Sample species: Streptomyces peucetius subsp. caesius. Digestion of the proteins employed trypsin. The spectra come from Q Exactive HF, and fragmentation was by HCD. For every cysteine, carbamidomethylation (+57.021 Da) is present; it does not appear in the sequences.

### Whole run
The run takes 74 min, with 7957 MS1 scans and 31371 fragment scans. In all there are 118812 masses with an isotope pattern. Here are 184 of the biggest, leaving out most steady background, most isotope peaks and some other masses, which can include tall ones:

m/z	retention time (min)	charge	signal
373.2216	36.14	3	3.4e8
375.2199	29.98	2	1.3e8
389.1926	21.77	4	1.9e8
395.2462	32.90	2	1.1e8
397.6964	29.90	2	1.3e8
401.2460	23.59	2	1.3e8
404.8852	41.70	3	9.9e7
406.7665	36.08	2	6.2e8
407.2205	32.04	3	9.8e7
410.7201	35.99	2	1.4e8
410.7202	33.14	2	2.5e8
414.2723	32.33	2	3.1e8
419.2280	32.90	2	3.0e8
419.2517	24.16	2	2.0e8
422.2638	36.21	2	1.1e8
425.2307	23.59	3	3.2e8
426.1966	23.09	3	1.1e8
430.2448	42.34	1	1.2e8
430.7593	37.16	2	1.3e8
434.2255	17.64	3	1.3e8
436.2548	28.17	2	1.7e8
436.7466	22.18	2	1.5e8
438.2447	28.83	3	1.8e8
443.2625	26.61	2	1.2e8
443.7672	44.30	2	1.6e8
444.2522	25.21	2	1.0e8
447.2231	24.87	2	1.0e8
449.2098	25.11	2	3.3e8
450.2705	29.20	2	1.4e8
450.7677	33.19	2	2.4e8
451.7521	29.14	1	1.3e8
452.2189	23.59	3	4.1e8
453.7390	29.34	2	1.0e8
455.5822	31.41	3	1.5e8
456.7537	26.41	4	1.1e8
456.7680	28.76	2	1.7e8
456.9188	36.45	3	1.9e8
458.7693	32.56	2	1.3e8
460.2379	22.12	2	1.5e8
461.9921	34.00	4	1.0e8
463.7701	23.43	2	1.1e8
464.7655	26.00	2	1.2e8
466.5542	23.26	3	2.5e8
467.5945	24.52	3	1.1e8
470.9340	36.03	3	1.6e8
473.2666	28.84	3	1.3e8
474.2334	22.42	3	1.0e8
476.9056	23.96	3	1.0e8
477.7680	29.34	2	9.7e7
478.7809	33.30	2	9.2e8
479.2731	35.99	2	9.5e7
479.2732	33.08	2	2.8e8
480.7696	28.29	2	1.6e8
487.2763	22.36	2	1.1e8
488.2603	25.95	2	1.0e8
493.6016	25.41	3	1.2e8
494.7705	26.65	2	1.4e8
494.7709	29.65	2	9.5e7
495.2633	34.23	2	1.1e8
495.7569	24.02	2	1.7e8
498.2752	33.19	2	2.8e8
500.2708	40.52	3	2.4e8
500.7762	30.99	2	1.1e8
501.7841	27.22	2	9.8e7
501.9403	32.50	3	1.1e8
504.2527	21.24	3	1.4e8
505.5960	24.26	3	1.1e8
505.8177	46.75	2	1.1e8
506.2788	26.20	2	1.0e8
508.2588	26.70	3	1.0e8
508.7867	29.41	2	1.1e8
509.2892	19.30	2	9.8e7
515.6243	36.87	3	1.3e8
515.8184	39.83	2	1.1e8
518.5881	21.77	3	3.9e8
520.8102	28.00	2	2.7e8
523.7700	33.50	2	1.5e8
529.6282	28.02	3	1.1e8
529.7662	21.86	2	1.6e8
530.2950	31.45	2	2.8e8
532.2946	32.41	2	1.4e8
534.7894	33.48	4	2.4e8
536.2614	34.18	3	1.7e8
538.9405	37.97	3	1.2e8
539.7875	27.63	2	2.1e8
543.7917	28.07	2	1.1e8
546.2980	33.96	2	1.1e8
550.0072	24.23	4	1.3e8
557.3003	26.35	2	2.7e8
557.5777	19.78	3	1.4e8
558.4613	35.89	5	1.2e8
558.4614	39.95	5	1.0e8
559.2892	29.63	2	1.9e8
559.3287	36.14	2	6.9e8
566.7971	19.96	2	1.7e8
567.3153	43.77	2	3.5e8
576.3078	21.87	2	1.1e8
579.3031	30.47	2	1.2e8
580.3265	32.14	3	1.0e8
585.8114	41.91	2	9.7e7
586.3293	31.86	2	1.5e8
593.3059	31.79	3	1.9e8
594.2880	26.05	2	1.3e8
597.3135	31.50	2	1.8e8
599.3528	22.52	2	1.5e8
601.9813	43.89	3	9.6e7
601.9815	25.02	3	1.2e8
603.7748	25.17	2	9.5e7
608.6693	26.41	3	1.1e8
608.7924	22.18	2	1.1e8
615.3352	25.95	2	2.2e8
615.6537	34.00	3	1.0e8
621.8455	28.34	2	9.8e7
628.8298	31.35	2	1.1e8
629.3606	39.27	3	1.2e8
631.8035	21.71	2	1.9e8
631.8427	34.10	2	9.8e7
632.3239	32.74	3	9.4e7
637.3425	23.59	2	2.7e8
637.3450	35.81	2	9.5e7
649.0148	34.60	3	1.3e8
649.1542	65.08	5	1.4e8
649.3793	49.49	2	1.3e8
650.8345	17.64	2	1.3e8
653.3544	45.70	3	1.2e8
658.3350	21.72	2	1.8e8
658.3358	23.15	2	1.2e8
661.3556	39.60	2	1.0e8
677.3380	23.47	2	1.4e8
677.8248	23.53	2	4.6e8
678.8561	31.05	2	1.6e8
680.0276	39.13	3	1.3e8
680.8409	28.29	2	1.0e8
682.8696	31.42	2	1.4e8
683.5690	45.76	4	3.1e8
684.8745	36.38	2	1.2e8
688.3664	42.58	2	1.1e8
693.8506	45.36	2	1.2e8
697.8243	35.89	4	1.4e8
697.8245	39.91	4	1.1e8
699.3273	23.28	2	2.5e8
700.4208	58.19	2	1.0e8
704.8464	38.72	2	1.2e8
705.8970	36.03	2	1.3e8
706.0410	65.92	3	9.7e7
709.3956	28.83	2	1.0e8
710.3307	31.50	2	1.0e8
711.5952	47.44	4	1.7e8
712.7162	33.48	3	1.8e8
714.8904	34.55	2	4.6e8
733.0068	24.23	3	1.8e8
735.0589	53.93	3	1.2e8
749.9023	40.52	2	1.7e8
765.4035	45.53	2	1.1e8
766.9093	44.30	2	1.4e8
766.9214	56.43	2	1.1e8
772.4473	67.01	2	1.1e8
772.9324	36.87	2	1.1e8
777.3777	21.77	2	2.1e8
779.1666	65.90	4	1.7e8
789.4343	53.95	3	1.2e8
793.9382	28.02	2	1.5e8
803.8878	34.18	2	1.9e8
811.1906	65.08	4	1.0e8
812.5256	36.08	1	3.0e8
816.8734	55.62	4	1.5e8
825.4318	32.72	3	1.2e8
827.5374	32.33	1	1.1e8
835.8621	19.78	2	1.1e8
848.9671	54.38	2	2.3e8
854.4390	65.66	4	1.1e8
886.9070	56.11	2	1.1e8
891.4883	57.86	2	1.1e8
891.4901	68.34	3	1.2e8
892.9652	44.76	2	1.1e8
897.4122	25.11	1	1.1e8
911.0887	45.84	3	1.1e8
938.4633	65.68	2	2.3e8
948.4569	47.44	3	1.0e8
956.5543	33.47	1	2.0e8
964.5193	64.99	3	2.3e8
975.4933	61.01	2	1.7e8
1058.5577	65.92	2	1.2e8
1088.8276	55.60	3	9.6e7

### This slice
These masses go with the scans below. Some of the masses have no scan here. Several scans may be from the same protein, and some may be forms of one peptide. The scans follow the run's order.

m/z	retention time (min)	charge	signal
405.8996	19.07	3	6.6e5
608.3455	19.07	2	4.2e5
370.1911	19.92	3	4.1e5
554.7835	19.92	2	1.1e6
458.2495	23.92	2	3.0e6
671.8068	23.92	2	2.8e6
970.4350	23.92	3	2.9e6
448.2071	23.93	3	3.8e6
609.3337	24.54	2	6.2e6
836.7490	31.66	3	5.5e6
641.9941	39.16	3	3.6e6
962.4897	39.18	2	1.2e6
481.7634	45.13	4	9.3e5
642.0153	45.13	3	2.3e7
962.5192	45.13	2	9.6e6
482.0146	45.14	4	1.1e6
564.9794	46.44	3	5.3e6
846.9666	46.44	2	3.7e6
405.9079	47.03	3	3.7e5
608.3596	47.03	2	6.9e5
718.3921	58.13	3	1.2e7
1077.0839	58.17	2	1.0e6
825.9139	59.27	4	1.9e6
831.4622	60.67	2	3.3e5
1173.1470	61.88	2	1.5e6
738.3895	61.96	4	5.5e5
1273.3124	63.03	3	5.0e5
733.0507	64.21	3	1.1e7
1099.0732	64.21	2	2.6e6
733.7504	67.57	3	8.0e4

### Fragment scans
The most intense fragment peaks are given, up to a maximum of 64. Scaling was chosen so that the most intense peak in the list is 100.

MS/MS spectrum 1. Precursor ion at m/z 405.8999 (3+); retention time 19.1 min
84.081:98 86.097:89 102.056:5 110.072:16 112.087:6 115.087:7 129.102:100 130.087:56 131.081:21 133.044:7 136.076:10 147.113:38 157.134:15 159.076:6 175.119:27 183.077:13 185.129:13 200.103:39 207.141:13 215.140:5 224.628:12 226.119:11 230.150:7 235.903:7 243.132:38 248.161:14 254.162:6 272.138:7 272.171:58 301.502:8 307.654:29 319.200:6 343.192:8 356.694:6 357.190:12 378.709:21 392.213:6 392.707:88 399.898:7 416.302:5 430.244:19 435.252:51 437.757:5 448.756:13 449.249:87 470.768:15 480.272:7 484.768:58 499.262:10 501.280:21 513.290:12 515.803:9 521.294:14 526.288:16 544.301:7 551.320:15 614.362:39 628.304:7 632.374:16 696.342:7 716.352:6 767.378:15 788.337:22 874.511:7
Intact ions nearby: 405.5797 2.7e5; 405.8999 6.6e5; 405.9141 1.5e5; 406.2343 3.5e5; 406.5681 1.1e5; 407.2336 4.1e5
Peptide: GRRDEVAIATK - confident, 99%
Fragment assignments: {"129.102": "y1-18", "84.081": "immonium K-17", "86.097": "immonium L/I", "392.707": "b7^2", "449.249": "b8^2", "484.768": "b9^2", "130.087": "y1-17", "243.132": "b4^2", "147.113": "y1", "307.654": "b5^2", "526.288": "b10-18^2", "767.378": "b7-17", "248.161": "y2", "357.190": "b6^2", "696.342": "b6-17", "399.898": "p-18^3", "230.150": "y2-18", "319.200": "y3", "112.087": "immonium R-17", "102.056": "immonium E"}

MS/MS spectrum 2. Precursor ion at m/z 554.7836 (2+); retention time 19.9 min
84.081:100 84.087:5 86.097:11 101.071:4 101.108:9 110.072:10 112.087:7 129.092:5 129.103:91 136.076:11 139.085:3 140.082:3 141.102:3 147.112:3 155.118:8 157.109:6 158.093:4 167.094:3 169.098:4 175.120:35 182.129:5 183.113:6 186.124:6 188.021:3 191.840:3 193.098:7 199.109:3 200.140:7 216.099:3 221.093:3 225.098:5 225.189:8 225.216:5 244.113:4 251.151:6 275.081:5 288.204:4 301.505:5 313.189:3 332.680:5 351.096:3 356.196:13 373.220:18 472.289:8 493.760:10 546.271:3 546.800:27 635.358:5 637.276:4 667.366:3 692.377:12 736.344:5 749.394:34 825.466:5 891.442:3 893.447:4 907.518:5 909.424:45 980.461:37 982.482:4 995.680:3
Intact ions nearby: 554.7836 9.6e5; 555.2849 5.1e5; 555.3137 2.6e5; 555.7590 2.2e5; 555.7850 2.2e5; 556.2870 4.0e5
Peptide: KACGGYVPTR - confident, 99%
Fragment assignments: {"84.081": "immonium K-17", "909.424": "y8", "980.461": "y9", "175.120": "y1", "749.394": "y7", "373.220": "y3", "356.196": "y3-17", "692.377": "y6", "136.076": "immonium Y", "101.108": "a1", "472.289": "y4", "200.140": "b2", "112.087": "immonium R-17", "157.109": "y1-18", "183.113": "b2-17", "275.081": "int CGG", "736.344": "b7", "182.129": "b2-18", "635.358": "y5", "158.093": "y1-17", "637.276": "b6", "546.271": "p-17^2"}

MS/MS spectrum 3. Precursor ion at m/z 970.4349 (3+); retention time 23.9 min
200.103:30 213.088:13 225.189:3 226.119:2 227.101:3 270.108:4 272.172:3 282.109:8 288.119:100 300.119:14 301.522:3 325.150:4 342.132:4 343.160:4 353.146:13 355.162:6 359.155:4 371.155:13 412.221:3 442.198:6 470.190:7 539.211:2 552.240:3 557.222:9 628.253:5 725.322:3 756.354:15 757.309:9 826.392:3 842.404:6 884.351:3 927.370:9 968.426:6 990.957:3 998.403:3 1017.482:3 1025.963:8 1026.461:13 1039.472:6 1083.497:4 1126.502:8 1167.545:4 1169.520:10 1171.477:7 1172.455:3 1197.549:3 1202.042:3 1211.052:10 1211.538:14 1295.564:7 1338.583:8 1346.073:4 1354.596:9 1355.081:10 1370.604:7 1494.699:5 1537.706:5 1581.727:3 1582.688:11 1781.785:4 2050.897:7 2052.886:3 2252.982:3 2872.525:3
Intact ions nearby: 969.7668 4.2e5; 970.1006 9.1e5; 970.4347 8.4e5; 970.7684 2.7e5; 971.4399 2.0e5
Peptide: AQPDSAPGAESDAKPDAKPESTPDEGAPGD isolated at M+2 - probable, 90%
Fragment assignments: {"288.119": "y3", "200.103": "b2", "300.119": "int PDS", "371.155": "int PDSA", "213.088": "int PD", "1582.688": "y16", "1169.520": "y24^2", "557.222": "int PGAESD", "927.370": "y10-18", "1354.596": "y28^2", "282.109": "int PDS-18", "1171.477": "y12", "470.190": "int PDEGA", "1370.604": "y14", "355.162": "int PGAE", "342.132": "int PDE", "359.155": "y4", "270.108": "y3-18", "1346.073": "y28-17^2", "412.221": "int DAKP", "552.240": "b6-18", "227.101": "int PE", "226.119": "int QP"}

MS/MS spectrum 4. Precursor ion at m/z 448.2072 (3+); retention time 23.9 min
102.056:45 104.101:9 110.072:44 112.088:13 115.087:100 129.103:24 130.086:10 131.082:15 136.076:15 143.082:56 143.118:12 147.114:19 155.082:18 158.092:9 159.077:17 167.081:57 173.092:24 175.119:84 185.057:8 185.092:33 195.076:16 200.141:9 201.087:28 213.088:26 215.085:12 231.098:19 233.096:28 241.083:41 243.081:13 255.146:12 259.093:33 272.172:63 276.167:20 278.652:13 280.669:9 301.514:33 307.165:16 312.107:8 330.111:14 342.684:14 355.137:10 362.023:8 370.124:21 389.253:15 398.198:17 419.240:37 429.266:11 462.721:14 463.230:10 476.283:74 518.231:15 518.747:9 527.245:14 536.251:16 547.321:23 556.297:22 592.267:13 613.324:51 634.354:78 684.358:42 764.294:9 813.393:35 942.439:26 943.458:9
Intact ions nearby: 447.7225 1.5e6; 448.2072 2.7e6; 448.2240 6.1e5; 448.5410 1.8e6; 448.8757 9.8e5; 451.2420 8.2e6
Peptide: AAEEEEAGHFPR - confident, 99%
Fragment assignments: {"115.087": "a2", "175.119": "y1", "272.172": "y2", "143.082": "b2", "613.324": "y5", "102.056": "immonium E", "110.072": "immonium H", "684.358": "y6", "241.083": "int EE-18", "419.240": "y3", "813.393": "y7", "259.093": "int EE", "201.087": "int AE", "942.439": "y8", "173.092": "int AE-28", "556.297": "y4", "231.098": "int EE-28", "398.198": "y7-18^2", "536.251": "y9^2", "307.165": "y5^2", "342.684": "y6^2", "527.245": "y9-18^2", "462.721": "y8-18^2", "278.652": "y4^2", "112.088": "immonium R-17", "255.146": "y2-17", "158.092": "y1-17"}

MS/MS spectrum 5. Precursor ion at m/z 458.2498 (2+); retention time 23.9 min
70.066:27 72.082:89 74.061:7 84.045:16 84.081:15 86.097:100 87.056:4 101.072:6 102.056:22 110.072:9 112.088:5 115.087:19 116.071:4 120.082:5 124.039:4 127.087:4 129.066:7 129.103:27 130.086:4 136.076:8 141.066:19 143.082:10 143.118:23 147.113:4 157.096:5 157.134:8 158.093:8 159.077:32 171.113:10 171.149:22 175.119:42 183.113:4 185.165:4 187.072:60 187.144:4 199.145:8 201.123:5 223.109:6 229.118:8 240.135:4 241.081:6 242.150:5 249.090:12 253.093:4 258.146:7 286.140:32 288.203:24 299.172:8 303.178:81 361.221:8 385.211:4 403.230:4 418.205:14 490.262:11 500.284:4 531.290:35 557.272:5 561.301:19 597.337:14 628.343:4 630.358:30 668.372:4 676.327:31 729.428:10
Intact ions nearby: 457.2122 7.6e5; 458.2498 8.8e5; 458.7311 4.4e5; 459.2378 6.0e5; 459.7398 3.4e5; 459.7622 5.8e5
Peptide: GEVVIDQR - confident, 99%
Fragment assignments: {"86.097": "immonium L/I", "72.082": "immonium V", "303.178": "y2", "187.072": "b2", "175.119": "y1", "531.290": "y4", "286.140": "b3", "159.077": "a2", "630.358": "y5", "171.149": "int VV-28", "102.056": "immonium E", "84.045": "immonium E-18", "418.205": "y3", "729.428": "y6", "199.145": "int VV", "158.093": "y1-17", "229.118": "int EV", "258.146": "a3", "101.072": "immonium Q", "112.088": "immonium R-17", "201.123": "int EV-28", "385.211": "b4"}

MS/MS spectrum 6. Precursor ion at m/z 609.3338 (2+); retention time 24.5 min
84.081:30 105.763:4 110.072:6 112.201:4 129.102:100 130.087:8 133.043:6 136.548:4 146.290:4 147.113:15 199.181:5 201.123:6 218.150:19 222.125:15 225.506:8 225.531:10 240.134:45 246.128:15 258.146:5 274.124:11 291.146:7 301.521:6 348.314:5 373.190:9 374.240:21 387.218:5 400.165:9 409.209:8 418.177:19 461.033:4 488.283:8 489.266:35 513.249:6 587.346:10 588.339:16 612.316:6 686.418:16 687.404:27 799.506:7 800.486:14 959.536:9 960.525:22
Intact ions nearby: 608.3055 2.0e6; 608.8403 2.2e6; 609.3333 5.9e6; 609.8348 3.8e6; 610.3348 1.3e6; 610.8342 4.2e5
Peptide: unidentified

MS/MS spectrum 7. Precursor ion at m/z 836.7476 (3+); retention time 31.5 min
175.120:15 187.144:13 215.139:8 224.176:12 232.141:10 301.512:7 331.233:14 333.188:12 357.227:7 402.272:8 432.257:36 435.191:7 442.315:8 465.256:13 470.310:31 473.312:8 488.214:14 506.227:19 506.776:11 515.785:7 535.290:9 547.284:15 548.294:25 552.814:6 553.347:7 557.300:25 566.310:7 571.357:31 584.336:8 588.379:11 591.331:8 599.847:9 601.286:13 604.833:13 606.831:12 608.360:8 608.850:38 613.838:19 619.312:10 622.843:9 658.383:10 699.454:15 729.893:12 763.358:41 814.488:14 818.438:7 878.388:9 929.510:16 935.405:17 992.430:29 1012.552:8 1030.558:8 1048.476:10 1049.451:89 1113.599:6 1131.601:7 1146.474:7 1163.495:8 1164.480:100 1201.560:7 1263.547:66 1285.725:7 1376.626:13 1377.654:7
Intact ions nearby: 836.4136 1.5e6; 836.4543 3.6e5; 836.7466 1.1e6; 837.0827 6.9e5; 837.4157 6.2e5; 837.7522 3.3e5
Peptide: no confident match

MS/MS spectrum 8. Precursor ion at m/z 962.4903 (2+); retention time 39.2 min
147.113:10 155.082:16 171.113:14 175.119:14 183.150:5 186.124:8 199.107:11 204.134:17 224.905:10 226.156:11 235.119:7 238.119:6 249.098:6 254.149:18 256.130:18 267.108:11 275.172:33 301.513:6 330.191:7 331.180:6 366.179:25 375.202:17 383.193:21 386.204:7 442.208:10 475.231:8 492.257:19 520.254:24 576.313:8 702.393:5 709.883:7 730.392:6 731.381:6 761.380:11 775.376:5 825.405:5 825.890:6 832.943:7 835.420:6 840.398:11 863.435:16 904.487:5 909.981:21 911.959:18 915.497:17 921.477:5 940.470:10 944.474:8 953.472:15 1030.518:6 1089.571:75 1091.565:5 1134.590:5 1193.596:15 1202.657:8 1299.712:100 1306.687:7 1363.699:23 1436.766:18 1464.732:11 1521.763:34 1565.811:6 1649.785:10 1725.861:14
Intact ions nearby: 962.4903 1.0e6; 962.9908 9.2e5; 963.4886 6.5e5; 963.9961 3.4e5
Peptide: TPGFGTGLYDREGGLQAGK - probable, 90%
Fragment assignments: {"1521.763": "b15", "275.172": "y3", "1363.699": "y13", "256.130": "b3", "911.959": "y18^2", "204.134": "y2", "915.497": "y9", "863.435": "y17^2", "1193.596": "y11", "953.472": "p-18^2", "171.113": "a2", "1725.861": "y17", "199.107": "b2", "761.380": "b15^2", "1464.732": "y14", "1649.785": "b16", "442.208": "b5-18", "147.113": "y1", "186.124": "y2-18", "386.204": "y4-17", "1306.687": "y12", "238.119": "b3-18", "731.381": "b8", "1030.518": "y10", "825.405": "b16^2"}

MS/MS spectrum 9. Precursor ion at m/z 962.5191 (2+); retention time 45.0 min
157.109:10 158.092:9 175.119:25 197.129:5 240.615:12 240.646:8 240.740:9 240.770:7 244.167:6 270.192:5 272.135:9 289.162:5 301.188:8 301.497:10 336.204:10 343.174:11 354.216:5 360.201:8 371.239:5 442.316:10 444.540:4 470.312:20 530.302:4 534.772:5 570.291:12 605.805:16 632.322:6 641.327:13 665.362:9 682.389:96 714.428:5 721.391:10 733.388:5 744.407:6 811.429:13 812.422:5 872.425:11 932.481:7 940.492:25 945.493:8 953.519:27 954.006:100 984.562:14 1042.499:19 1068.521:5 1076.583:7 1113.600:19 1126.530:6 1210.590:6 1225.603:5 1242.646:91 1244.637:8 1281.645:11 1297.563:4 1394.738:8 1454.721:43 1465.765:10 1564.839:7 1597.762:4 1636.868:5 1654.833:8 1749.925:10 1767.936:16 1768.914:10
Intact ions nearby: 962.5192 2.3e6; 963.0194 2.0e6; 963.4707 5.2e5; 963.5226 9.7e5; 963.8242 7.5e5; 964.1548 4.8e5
Peptide: RLTVPDEEQAAALAVAGGR - confident, 99%
Fragment assignments: {"954.006": "p-17^2", "682.389": "b6", "1242.646": "y13", "1454.721": "y15", "953.519": "p-18^2", "940.492": "b8", "175.119": "y1", "470.312": "b4", "1113.600": "y12", "1767.936": "y18", "605.805": "b11^2", "984.562": "y11", "641.327": "b12^2", "811.429": "b7", "570.291": "b10^2", "343.174": "y4-17", "1281.645": "b12", "157.109": "y1-18", "1749.925": "b18", "442.316": "a4", "1465.765": "b14", "158.092": "y1-17", "665.362": "b6-17", "272.135": "y3-17", "1654.833": "y17", "1394.738": "b13", "360.201": "y4", "1564.839": "b15", "632.322": "b12-18^2", "1210.590": "b11", "197.129": "int VP", "1068.521": "b9", "371.239": "b3", "733.388": "b14^2", "714.428": "y8", "289.162": "y3", "1225.603": "y13-17", "270.192": "b2", "534.772": "b9^2", "354.216": "b3-17", "530.302": "y6"}

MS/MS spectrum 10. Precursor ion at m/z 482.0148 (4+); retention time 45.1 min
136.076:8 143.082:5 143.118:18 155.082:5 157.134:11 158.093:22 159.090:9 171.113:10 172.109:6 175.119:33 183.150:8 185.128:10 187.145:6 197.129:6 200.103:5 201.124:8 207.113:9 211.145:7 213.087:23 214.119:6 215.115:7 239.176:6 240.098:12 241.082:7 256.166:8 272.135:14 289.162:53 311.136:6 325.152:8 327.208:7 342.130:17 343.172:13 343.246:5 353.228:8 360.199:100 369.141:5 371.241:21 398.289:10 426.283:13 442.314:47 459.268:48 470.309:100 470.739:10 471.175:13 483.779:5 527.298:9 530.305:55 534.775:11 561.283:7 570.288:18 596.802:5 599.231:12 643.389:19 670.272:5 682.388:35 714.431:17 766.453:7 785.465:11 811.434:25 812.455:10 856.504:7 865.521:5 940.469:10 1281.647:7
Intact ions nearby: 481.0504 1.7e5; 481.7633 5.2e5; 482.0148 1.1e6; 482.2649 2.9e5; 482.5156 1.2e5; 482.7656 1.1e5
Peptide: RLTVPDEEQAAALAVAGGR isolated at M+1 - confident, 99%
Fragment assignments: {"360.199": "y4", "470.309": "b4", "530.305": "y6", "289.162": "y3", "459.268": "y5", "442.314": "a4", "682.388": "b6", "175.119": "y1", "811.434": "b7", "213.087": "int PD", "158.093": "y1-17", "371.241": "b3", "643.389": "y7", "570.288": "b10^2", "143.118": "int AV-28", "342.130": "int PDE", "714.431": "y8", "272.135": "y3-17", "343.172": "y4-17", "471.175": "int PDEE", "599.231": "int PDEEQ", "534.775": "b9^2", "785.465": "y9", "157.134": "int AL-28", "940.469": "b8", "171.113": "int AV", "185.128": "int AL", "470.739": "b8^2", "201.124": "int TV", "256.166": "int AAL", "353.228": "b3-18", "1281.647": "b12", "856.504": "y10", "561.283": "b10-18^2", "215.115": "y2-17", "214.119": "int AAA", "197.129": "int VP", "172.109": "int QA-28", "143.082": "int AA", "670.272": "int PDEEQA", "596.802": "b11-18^2", "343.246": "a3", "200.103": "int QA"}

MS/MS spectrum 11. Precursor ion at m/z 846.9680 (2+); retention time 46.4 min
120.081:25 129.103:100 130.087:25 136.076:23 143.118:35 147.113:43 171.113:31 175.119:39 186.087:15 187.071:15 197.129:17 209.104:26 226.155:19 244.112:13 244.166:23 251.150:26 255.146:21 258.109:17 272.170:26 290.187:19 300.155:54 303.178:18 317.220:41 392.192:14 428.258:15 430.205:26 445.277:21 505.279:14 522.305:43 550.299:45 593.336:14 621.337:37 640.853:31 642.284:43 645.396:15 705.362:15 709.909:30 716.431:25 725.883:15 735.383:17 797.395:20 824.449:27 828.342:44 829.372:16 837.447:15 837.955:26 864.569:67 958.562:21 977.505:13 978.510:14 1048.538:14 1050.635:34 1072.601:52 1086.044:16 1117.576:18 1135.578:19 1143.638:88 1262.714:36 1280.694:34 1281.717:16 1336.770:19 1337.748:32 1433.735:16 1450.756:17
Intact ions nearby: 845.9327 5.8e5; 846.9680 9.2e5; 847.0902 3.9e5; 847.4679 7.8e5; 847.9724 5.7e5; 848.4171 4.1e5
Peptide: LGELHANIEASLQGIK - confident, 99%
Fragment assignments: {"129.103": "y1-18", "1143.638": "y11", "300.155": "b3", "1072.601": "y10", "550.299": "b5", "147.113": "y1", "522.305": "a5", "317.220": "y3", "621.337": "b6", "143.118": "a2", "1280.694": "y12", "640.853": "y12^2", "171.113": "b2", "251.150": "int LH", "837.955": "p-18^2", "209.104": "int HA", "130.087": "y1-17", "716.431": "y7", "958.562": "y9", "445.277": "y4", "1135.578": "b11", "1117.576": "b11-18", "735.383": "b7", "1433.735": "b14", "186.087": "int AN", "645.396": "y6", "187.071": "int GE", "1048.538": "b10", "978.510": "b9+i", "977.505": "b9"}

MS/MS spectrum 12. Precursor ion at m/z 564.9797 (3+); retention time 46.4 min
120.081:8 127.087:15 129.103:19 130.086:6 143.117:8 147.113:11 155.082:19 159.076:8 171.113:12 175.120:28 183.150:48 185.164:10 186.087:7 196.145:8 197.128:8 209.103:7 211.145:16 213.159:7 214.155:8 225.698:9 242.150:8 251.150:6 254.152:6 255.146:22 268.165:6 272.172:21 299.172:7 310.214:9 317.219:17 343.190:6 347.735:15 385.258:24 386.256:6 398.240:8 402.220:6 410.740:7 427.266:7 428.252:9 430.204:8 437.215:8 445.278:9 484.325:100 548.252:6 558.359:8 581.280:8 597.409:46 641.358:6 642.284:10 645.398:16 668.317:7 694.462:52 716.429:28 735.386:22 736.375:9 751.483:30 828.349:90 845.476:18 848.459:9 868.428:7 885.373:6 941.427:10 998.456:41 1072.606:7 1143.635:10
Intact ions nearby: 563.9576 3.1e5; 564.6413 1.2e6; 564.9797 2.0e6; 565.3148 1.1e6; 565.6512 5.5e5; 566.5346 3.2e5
Same neutral mass as scan 11, at another charge and at about the same time. Shared peaks include scan 11's b7, y1, y3, y4, y6, y7, y10 and y11.
Peptide: LGELHANIEASLQGIK - probable, 90%
Fragment assignments: {"716.429": "y7", "735.386": "b7", "129.103": "y1-18", "845.476": "y8", "317.219": "y3", "645.398": "y6", "171.113": "b2", "147.113": "y1", "1143.635": "y11", "445.278": "y4", "848.459": "b8", "428.252": "y4-17", "558.359": "y5", "143.117": "a2", "1072.606": "y10", "427.266": "y4-18", "130.086": "y1-17"}
Likely co-fragmented peptide: TGDRPDADLGPIVLPR, 3+, precursor 564.64. Ions: b2 159.076, y1 175.120, y2 272.172, y3 385.258, b4 430.204, y4 484.325, y5 597.409, b6 642.284, y6 694.462, y7 751.483, b8 828.349, b9 941.427, b10 998.456

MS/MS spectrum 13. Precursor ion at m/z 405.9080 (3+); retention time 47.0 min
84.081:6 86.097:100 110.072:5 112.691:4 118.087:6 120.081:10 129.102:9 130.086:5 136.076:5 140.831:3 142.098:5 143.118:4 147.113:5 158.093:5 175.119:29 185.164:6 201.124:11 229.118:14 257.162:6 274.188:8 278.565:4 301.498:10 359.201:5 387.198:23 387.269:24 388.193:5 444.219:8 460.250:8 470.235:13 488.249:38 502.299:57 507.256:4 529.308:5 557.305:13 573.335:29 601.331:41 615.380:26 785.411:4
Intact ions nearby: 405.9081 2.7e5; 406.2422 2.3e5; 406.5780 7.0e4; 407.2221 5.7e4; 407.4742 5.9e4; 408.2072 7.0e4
Peptide: RTETLIDLVR - confident, 99%
Fragment assignments: {"86.097": "immonium L/I", "502.299": "y4", "601.331": "b5", "488.249": "b4", "573.335": "a5", "175.119": "y1", "615.380": "y5", "387.269": "y3", "387.198": "b3", "229.118": "int ID", "470.235": "b4-18", "201.124": "int ID-28", "460.250": "a4", "274.188": "y2", "257.162": "y2-17", "158.093": "y1-17", "359.201": "a3"}

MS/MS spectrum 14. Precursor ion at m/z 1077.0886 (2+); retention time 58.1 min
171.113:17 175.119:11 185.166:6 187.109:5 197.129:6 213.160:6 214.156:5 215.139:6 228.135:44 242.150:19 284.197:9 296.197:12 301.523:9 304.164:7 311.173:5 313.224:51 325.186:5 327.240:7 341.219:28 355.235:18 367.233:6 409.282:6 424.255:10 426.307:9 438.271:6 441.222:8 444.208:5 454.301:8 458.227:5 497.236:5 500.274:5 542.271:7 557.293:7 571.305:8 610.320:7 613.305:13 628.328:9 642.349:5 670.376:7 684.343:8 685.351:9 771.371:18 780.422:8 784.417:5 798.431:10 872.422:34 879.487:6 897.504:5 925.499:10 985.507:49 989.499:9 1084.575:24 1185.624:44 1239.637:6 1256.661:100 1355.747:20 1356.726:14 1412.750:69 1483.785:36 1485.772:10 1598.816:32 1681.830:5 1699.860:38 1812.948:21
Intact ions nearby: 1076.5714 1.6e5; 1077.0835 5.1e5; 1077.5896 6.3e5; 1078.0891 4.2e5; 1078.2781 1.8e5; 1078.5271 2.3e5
Peptide: VAGILTDAGVATVITSAATHER - confident, 99%
Fragment assignments: {"1256.661": "y12", "1412.750": "y14", "313.224": "a4", "985.507": "y9", "228.135": "b3", "1185.624": "y11", "1699.860": "y17", "1483.785": "y15", "872.422": "y8", "1598.816": "y16", "341.219": "b4", "1084.575": "y10", "1812.948": "y18", "242.150": "int AGI", "355.235": "int AGIL", "771.371": "y7", "171.113": "b2", "613.305": "y5", "175.119": "y1", "925.499": "b20^2", "798.431": "b9", "426.307": "a5", "284.197": "int GIL", "684.343": "y6", "780.422": "b9-18", "441.222": "y3", "454.301": "b5", "542.271": "y4", "304.164": "y2", "670.376": "b7", "1239.637": "y12-17", "213.160": "int VI", "215.139": "int LT", "185.166": "int VI-28", "197.129": "int LT-18", "879.487": "b10-18", "897.504": "b10"}

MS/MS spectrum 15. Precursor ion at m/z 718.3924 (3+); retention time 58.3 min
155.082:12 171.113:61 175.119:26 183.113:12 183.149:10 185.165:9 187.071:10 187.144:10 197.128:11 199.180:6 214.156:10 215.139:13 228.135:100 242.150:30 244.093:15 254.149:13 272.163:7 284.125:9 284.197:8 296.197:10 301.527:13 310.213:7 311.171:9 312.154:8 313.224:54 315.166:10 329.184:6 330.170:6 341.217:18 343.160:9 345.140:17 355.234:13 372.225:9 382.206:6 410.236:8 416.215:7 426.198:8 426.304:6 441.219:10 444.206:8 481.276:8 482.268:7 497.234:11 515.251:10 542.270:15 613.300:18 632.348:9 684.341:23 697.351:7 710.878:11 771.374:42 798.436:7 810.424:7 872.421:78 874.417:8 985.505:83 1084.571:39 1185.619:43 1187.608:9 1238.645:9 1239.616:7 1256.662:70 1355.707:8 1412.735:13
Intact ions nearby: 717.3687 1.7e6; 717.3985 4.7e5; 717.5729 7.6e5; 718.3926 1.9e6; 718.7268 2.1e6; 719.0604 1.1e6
The same neutral mass as scan 14, at another charge and at about the same time. Shared peaks include that scan's y6, y7, y8, y9, y10, y11, y12 and y14.
Peptide: VAGILTDAGVATVITSAATHER - confident, 99%
Fragment assignments: {"228.135": "b3", "985.505": "y9", "872.421": "y8", "1256.662": "y12", "171.113": "b2", "313.224": "a4", "1185.619": "y11", "771.374": "y7", "1084.571": "y10", "242.150": "int AGI", "175.119": "y1", "684.341": "y6", "613.300": "y5", "341.217": "b4", "345.140": "int TDAG", "244.093": "int DAG", "542.270": "y4", "215.139": "int LT", "254.149": "int VAT-18", "1412.735": "y14", "355.234": "int AGIL", "197.128": "int LT-18", "187.144": "int LT-28", "187.071": "int DA", "441.219": "y3", "343.160": "int DAGV", "1238.645": "y12-18", "284.197": "int GIL", "798.436": "b9", "272.163": "int VAT", "329.184": "int GVAT"}

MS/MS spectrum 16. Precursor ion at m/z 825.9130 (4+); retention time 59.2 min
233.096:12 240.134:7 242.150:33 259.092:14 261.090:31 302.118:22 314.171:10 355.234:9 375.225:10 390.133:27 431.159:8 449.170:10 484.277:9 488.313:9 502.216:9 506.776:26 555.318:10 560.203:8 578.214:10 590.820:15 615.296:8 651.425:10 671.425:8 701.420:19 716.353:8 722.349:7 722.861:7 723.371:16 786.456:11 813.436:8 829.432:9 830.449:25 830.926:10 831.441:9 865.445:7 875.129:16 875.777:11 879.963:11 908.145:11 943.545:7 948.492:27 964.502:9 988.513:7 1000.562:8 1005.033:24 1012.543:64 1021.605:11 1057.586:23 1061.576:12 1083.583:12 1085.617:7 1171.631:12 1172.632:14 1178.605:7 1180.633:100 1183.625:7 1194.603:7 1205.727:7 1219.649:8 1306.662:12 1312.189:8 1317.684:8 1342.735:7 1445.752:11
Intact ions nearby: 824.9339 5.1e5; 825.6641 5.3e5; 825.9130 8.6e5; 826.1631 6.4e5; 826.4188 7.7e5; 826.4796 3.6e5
Peptide: STMEEVGESDLILHVVDGAHPAPEEQLAAVR isolated at M+1 - probable, 90%
Fragment assignments: {"1180.633": "y11", "1012.543": "y9", "242.150": "int QL", "261.090": "int ME", "948.492": "y18^2", "390.133": "int MEE", "506.776": "y9^2", "1005.033": "y19^2", "302.118": "b3-18", "875.129": "y25^3", "590.820": "y11^2", "259.092": "int EE", "1083.583": "y10", "233.096": "int TM", "1061.576": "y20^2", "1445.752": "y14", "786.456": "y7", "879.963": "y17^2", "908.145": "y26^3", "449.170": "b4", "314.171": "int VVD", "578.214": "b5", "355.234": "int LAAV", "560.203": "b5-18", "1317.684": "y12", "431.159": "b4-18", "1312.189": "y25^2"}

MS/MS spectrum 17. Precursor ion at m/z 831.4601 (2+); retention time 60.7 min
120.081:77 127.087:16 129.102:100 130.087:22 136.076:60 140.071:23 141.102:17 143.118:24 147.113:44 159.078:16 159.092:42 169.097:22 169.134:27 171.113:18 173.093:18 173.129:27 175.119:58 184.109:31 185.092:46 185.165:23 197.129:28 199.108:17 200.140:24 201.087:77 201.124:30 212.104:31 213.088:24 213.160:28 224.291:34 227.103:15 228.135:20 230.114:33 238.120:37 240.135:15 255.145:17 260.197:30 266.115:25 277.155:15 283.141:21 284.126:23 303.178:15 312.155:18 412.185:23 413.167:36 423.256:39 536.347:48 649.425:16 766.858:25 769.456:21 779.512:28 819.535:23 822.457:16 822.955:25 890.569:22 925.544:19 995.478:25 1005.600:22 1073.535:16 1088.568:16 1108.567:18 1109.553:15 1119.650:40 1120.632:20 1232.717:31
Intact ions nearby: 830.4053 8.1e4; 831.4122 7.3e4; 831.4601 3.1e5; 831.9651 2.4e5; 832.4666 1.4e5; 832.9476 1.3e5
Peptide: QTAELNDAGLILYLK - confident, 99%
Fragment assignments: {"129.102": "y1-18", "136.076": "immonium Y", "536.347": "y4", "147.113": "y1", "1119.650": "y10", "423.256": "y3", "413.167": "b4-17", "230.114": "b2", "212.104": "b2-18", "1232.717": "y11", "260.197": "y2", "822.955": "p-17^2", "995.478": "b10-18", "213.088": "b2-17", "284.126": "b3-17", "819.535": "y7", "412.185": "b4-18", "130.087": "y1-17", "890.569": "y8", "1005.600": "y9", "283.141": "b3-18", "1108.567": "b11-18", "822.457": "p-18^2", "649.425": "y5", "1109.553": "b11-17"}

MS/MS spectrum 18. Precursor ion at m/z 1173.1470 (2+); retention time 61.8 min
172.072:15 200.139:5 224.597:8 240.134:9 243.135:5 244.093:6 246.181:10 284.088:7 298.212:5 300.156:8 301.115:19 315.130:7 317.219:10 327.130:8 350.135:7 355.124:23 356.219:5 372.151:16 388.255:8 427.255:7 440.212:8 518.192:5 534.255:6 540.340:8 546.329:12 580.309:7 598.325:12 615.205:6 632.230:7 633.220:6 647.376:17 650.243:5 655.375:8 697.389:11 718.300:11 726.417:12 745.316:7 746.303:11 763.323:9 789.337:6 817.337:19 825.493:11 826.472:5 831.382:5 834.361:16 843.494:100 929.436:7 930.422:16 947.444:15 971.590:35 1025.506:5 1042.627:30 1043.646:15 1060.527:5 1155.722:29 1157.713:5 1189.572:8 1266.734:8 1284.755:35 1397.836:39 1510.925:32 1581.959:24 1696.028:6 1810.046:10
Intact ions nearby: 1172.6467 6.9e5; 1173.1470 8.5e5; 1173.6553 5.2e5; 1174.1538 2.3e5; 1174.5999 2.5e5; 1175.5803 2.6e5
Peptide: unidentified

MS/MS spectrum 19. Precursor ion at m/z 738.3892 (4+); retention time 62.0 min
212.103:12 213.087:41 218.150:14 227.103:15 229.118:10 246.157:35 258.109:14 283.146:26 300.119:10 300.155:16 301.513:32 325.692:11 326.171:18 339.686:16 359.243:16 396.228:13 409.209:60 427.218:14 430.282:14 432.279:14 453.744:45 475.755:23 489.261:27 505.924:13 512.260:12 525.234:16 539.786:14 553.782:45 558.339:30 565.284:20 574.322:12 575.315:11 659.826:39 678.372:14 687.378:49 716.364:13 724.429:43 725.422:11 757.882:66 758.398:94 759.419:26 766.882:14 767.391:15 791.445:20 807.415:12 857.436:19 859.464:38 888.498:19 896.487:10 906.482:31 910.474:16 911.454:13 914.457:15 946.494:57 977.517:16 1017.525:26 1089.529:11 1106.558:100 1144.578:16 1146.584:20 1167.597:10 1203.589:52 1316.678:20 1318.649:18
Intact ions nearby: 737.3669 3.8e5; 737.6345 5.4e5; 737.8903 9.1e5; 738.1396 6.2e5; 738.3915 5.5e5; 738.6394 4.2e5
Peptide: RGVHDLLDAEPDLTVIGEASTAEQALAR isolated at M+3 - confident, 99%
Fragment assignments: {"1106.558": "b10", "757.882": "b14-18^2", "946.494": "y9", "1203.589": "b11", "687.378": "y6", "453.744": "b8^2", "553.782": "b10^2", "213.087": "int PD", "659.826": "b12^2", "859.464": "y8", "246.157": "y2", "906.482": "b8", "558.339": "y5", "489.261": "b9^2", "1017.525": "y10", "283.146": "b5^2", "1316.678": "y13", "1146.584": "y11", "565.284": "b5", "791.445": "b7", "326.171": "int PDL", "1318.649": "b12", "359.243": "y3", "977.517": "b9", "339.686": "b6^2", "300.155": "int LDA", "227.103": "int EP", "767.391": "b14^2+i", "430.282": "y4", "258.109": "int EQ", "766.882": "b14^2", "678.372": "b6", "427.218": "int PDLT", "396.228": "b7^2", "716.364": "b13^2", "807.415": "b15-18^2", "1089.529": "b10-17", "229.118": "int DL"}

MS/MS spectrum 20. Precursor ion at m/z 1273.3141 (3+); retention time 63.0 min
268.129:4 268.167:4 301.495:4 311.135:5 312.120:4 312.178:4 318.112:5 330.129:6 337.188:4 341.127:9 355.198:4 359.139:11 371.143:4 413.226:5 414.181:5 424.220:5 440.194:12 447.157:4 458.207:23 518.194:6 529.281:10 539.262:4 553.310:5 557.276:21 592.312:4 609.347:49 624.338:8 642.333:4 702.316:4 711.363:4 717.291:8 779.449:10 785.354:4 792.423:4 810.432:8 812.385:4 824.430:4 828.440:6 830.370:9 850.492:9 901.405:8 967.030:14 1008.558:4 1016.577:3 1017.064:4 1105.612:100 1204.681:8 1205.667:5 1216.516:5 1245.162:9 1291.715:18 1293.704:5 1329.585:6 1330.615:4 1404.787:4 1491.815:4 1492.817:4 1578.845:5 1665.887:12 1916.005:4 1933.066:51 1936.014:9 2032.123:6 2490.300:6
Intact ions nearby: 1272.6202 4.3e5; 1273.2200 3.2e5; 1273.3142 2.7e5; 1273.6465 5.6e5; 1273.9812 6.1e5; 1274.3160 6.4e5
Peptide: GMEEAQALAEEGIPCTVVPGISSSISVPSAAGIPVTHR - confident, 99%
Fragment assignments: {"1105.612": "y11", "1933.066": "y20", "609.347": "y5", "458.207": "int PCTV", "557.276": "int PCTVV", "1291.715": "y13", "967.030": "y20^2", "1665.887": "y17", "359.139": "int PCT", "779.449": "y7", "341.127": "int PCT-18", "830.370": "b8", "850.492": "y8", "1245.162": "y25^2", "717.291": "b7", "1204.681": "y12", "901.405": "b9", "330.129": "int EEA", "2032.123": "y21", "518.194": "b5", "1329.585": "b13", "1578.845": "y16", "1216.516": "b12", "553.310": "y11^2", "318.112": "b3", "413.226": "y3", "1492.817": "y15+i", "1008.558": "y10", "1404.787": "y14", "1491.815": "y15", "268.167": "int GIP", "355.198": "int PGIS", "447.157": "b4", "312.120": "int EEA-18", "592.312": "y5-17", "1916.005": "y20-17", "312.178": "y2", "1016.577": "y21^2"}

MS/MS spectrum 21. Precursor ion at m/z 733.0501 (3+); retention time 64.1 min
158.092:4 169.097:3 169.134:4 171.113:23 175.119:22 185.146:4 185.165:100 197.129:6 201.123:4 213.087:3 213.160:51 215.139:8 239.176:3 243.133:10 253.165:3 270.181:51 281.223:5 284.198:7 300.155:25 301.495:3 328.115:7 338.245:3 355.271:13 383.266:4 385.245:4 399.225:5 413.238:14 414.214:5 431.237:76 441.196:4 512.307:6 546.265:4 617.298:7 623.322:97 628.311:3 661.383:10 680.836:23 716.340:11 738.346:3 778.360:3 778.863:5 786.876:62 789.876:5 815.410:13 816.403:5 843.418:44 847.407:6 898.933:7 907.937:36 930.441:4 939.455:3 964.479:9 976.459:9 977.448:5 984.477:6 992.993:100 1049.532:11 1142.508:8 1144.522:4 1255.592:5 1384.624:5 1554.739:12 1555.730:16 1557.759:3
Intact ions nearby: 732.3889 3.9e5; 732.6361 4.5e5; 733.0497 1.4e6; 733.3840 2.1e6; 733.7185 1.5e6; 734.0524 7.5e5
Peptide: VLGLELPDDIREMVADQQR - confident, 99%
Fragment assignments: {"185.165": "a2", "992.993": "y17^2", "623.322": "y10^2", "431.237": "y3", "786.876": "y13^2", "270.181": "b3", "213.160": "b2", "843.418": "y14^2", "907.937": "y15^2", "300.155": "int GLE", "680.836": "y11^2", "171.113": "int LG", "175.119": "y1", "1555.730": "y13-17", "413.238": "int LGLE", "355.271": "a4", "1554.739": "y13-18", "1049.532": "y18^2", "243.133": "int LE", "976.459": "y8", "964.479": "y16^2", "215.139": "int LE-28", "284.198": "int LGL", "328.115": "int PDD", "898.933": "y15-18^2", "617.298": "y5", "984.477": "y17-17^2", "512.307": "b5", "847.407": "y7", "414.214": "y3-17", "778.863": "y13-17^2+i", "158.092": "y1-17", "441.196": "int LPDD", "546.265": "y4", "383.266": "b4", "213.087": "int PD", "778.360": "y13-17^2", "738.346": "y12^2"}

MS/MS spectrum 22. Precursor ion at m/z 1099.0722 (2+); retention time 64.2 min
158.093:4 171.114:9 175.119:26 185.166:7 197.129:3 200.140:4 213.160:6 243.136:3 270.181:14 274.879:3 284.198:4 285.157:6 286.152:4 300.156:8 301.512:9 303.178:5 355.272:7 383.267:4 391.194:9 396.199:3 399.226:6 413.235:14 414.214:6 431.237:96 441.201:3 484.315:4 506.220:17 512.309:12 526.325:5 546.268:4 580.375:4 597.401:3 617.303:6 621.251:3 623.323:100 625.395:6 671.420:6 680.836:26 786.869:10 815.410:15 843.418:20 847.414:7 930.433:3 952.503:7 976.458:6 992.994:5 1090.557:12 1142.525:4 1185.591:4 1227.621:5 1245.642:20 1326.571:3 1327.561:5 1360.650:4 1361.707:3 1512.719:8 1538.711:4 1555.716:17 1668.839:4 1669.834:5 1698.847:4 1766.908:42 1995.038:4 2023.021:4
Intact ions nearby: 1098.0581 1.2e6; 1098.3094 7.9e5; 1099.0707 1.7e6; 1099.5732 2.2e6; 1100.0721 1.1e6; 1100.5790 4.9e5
The same neutral mass as scan 21, in a different charge state and at about the same time. The peaks in common include scan 21's y5, y7, y8, y10^2, y11^2, y13^2, y14^2 and y17^2.
Peptide: VLGLELPDDIREMVADQQR - confident, 99%
Fragment assignments: {"623.323": "y10^2", "431.237": "y3", "1766.908": "b16", "680.836": "y11^2", "175.119": "y1", "843.418": "y14^2", "1245.642": "y10", "1555.716": "y13-17", "270.181": "b3", "1090.557": "p-17^2", "512.309": "b5", "786.869": "y13^2", "171.114": "int LG", "300.156": "int GLE", "847.414": "y7", "952.503": "b9", "185.166": "a2", "355.272": "a4", "625.395": "b6", "414.214": "y3-17", "213.160": "b2", "617.303": "y5", "976.458": "y8", "1227.621": "y10-18", "303.178": "y2", "992.994": "y17^2", "484.315": "a5", "546.268": "y4", "2023.021": "b18", "383.267": "b4", "1995.038": "a18", "158.093": "y1-17", "284.198": "int LGL", "286.152": "y2-17", "243.136": "int LE", "597.401": "a6", "441.201": "int LPDD"}

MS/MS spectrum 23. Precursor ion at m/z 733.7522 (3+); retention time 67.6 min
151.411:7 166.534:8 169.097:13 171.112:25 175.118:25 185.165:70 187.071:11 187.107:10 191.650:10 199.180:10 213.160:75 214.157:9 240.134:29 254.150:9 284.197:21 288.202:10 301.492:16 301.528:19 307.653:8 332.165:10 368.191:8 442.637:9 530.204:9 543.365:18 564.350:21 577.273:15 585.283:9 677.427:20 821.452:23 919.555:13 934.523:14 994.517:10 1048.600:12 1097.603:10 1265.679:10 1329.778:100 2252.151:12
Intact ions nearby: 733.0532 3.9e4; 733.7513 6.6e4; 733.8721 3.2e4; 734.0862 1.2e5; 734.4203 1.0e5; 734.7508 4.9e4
Peptide: VLAVDDEKPALEELLYLLR - confident, 99%
Fragment assignments: {"1329.778": "y11", "213.160": "b2", "185.165": "a2", "171.112": "int AV", "175.118": "y1", "284.197": "b3", "564.350": "y4", "677.427": "y5", "919.555": "y7", "169.097": "int PA", "1048.600": "y8", "288.202": "y2"}

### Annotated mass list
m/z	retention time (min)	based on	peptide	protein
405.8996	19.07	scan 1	GRRDEVAIATK	-
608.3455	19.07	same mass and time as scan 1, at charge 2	GRRDEVAIATK	-
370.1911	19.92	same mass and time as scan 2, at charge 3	KACGGYVPTR	-
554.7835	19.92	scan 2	KACGGYVPTR	-
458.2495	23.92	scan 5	GEVVIDQR	-
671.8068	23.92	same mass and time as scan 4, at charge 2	AAEEEEAGHFPR	-
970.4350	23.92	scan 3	AQPDSAPGAESDAKPDAKPESTPDEGAPGD isolated at M+2	-
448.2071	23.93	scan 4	AAEEEEAGHFPR	-
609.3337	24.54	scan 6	unknown	-
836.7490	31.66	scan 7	unknown	-
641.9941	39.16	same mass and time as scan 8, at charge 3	TPGFGTGLYDREGGLQAGK	-
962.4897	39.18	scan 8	TPGFGTGLYDREGGLQAGK	-
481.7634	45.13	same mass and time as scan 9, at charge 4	RLTVPDEEQAAALAVAGGR	-
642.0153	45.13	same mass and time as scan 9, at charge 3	RLTVPDEEQAAALAVAGGR	-
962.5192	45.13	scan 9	RLTVPDEEQAAALAVAGGR	-
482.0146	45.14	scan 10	RLTVPDEEQAAALAVAGGR isolated at M+1	-
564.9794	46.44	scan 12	LGELHANIEASLQGIK	-
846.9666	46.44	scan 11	LGELHANIEASLQGIK	-
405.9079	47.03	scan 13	RTETLIDLVR	-
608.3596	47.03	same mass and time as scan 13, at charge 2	RTETLIDLVR	-
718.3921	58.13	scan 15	VAGILTDAGVATVITSAATHER	-
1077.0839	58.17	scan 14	VAGILTDAGVATVITSAATHER	-
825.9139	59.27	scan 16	STMEEVGESDLILHVVDGAHPAPEEQLAAVR isolated at M+1	-
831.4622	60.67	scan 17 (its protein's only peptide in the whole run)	QTAELNDAGLILYLK	Metal ABC transporter substrate-binding protein (A0ABY6I4X5) (rests on one peptide)
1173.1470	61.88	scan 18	unknown	-
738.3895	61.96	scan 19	RGVHDLLDAEPDLTVIGEASTAEQALAR isolated at M+3	-
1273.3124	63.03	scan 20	GMEEAQALAEEGIPCTVVPGISSSISVPSAAGIPVTHR	-
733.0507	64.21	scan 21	VLGLELPDDIREMVADQQR	-
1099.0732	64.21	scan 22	VLGLELPDDIREMVADQQR	-
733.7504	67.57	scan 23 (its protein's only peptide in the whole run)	VLAVDDEKPALEELLYLLR	LytTR family DNA-binding domain-containing protein (A0ABY6IGP2) (rests on one peptide)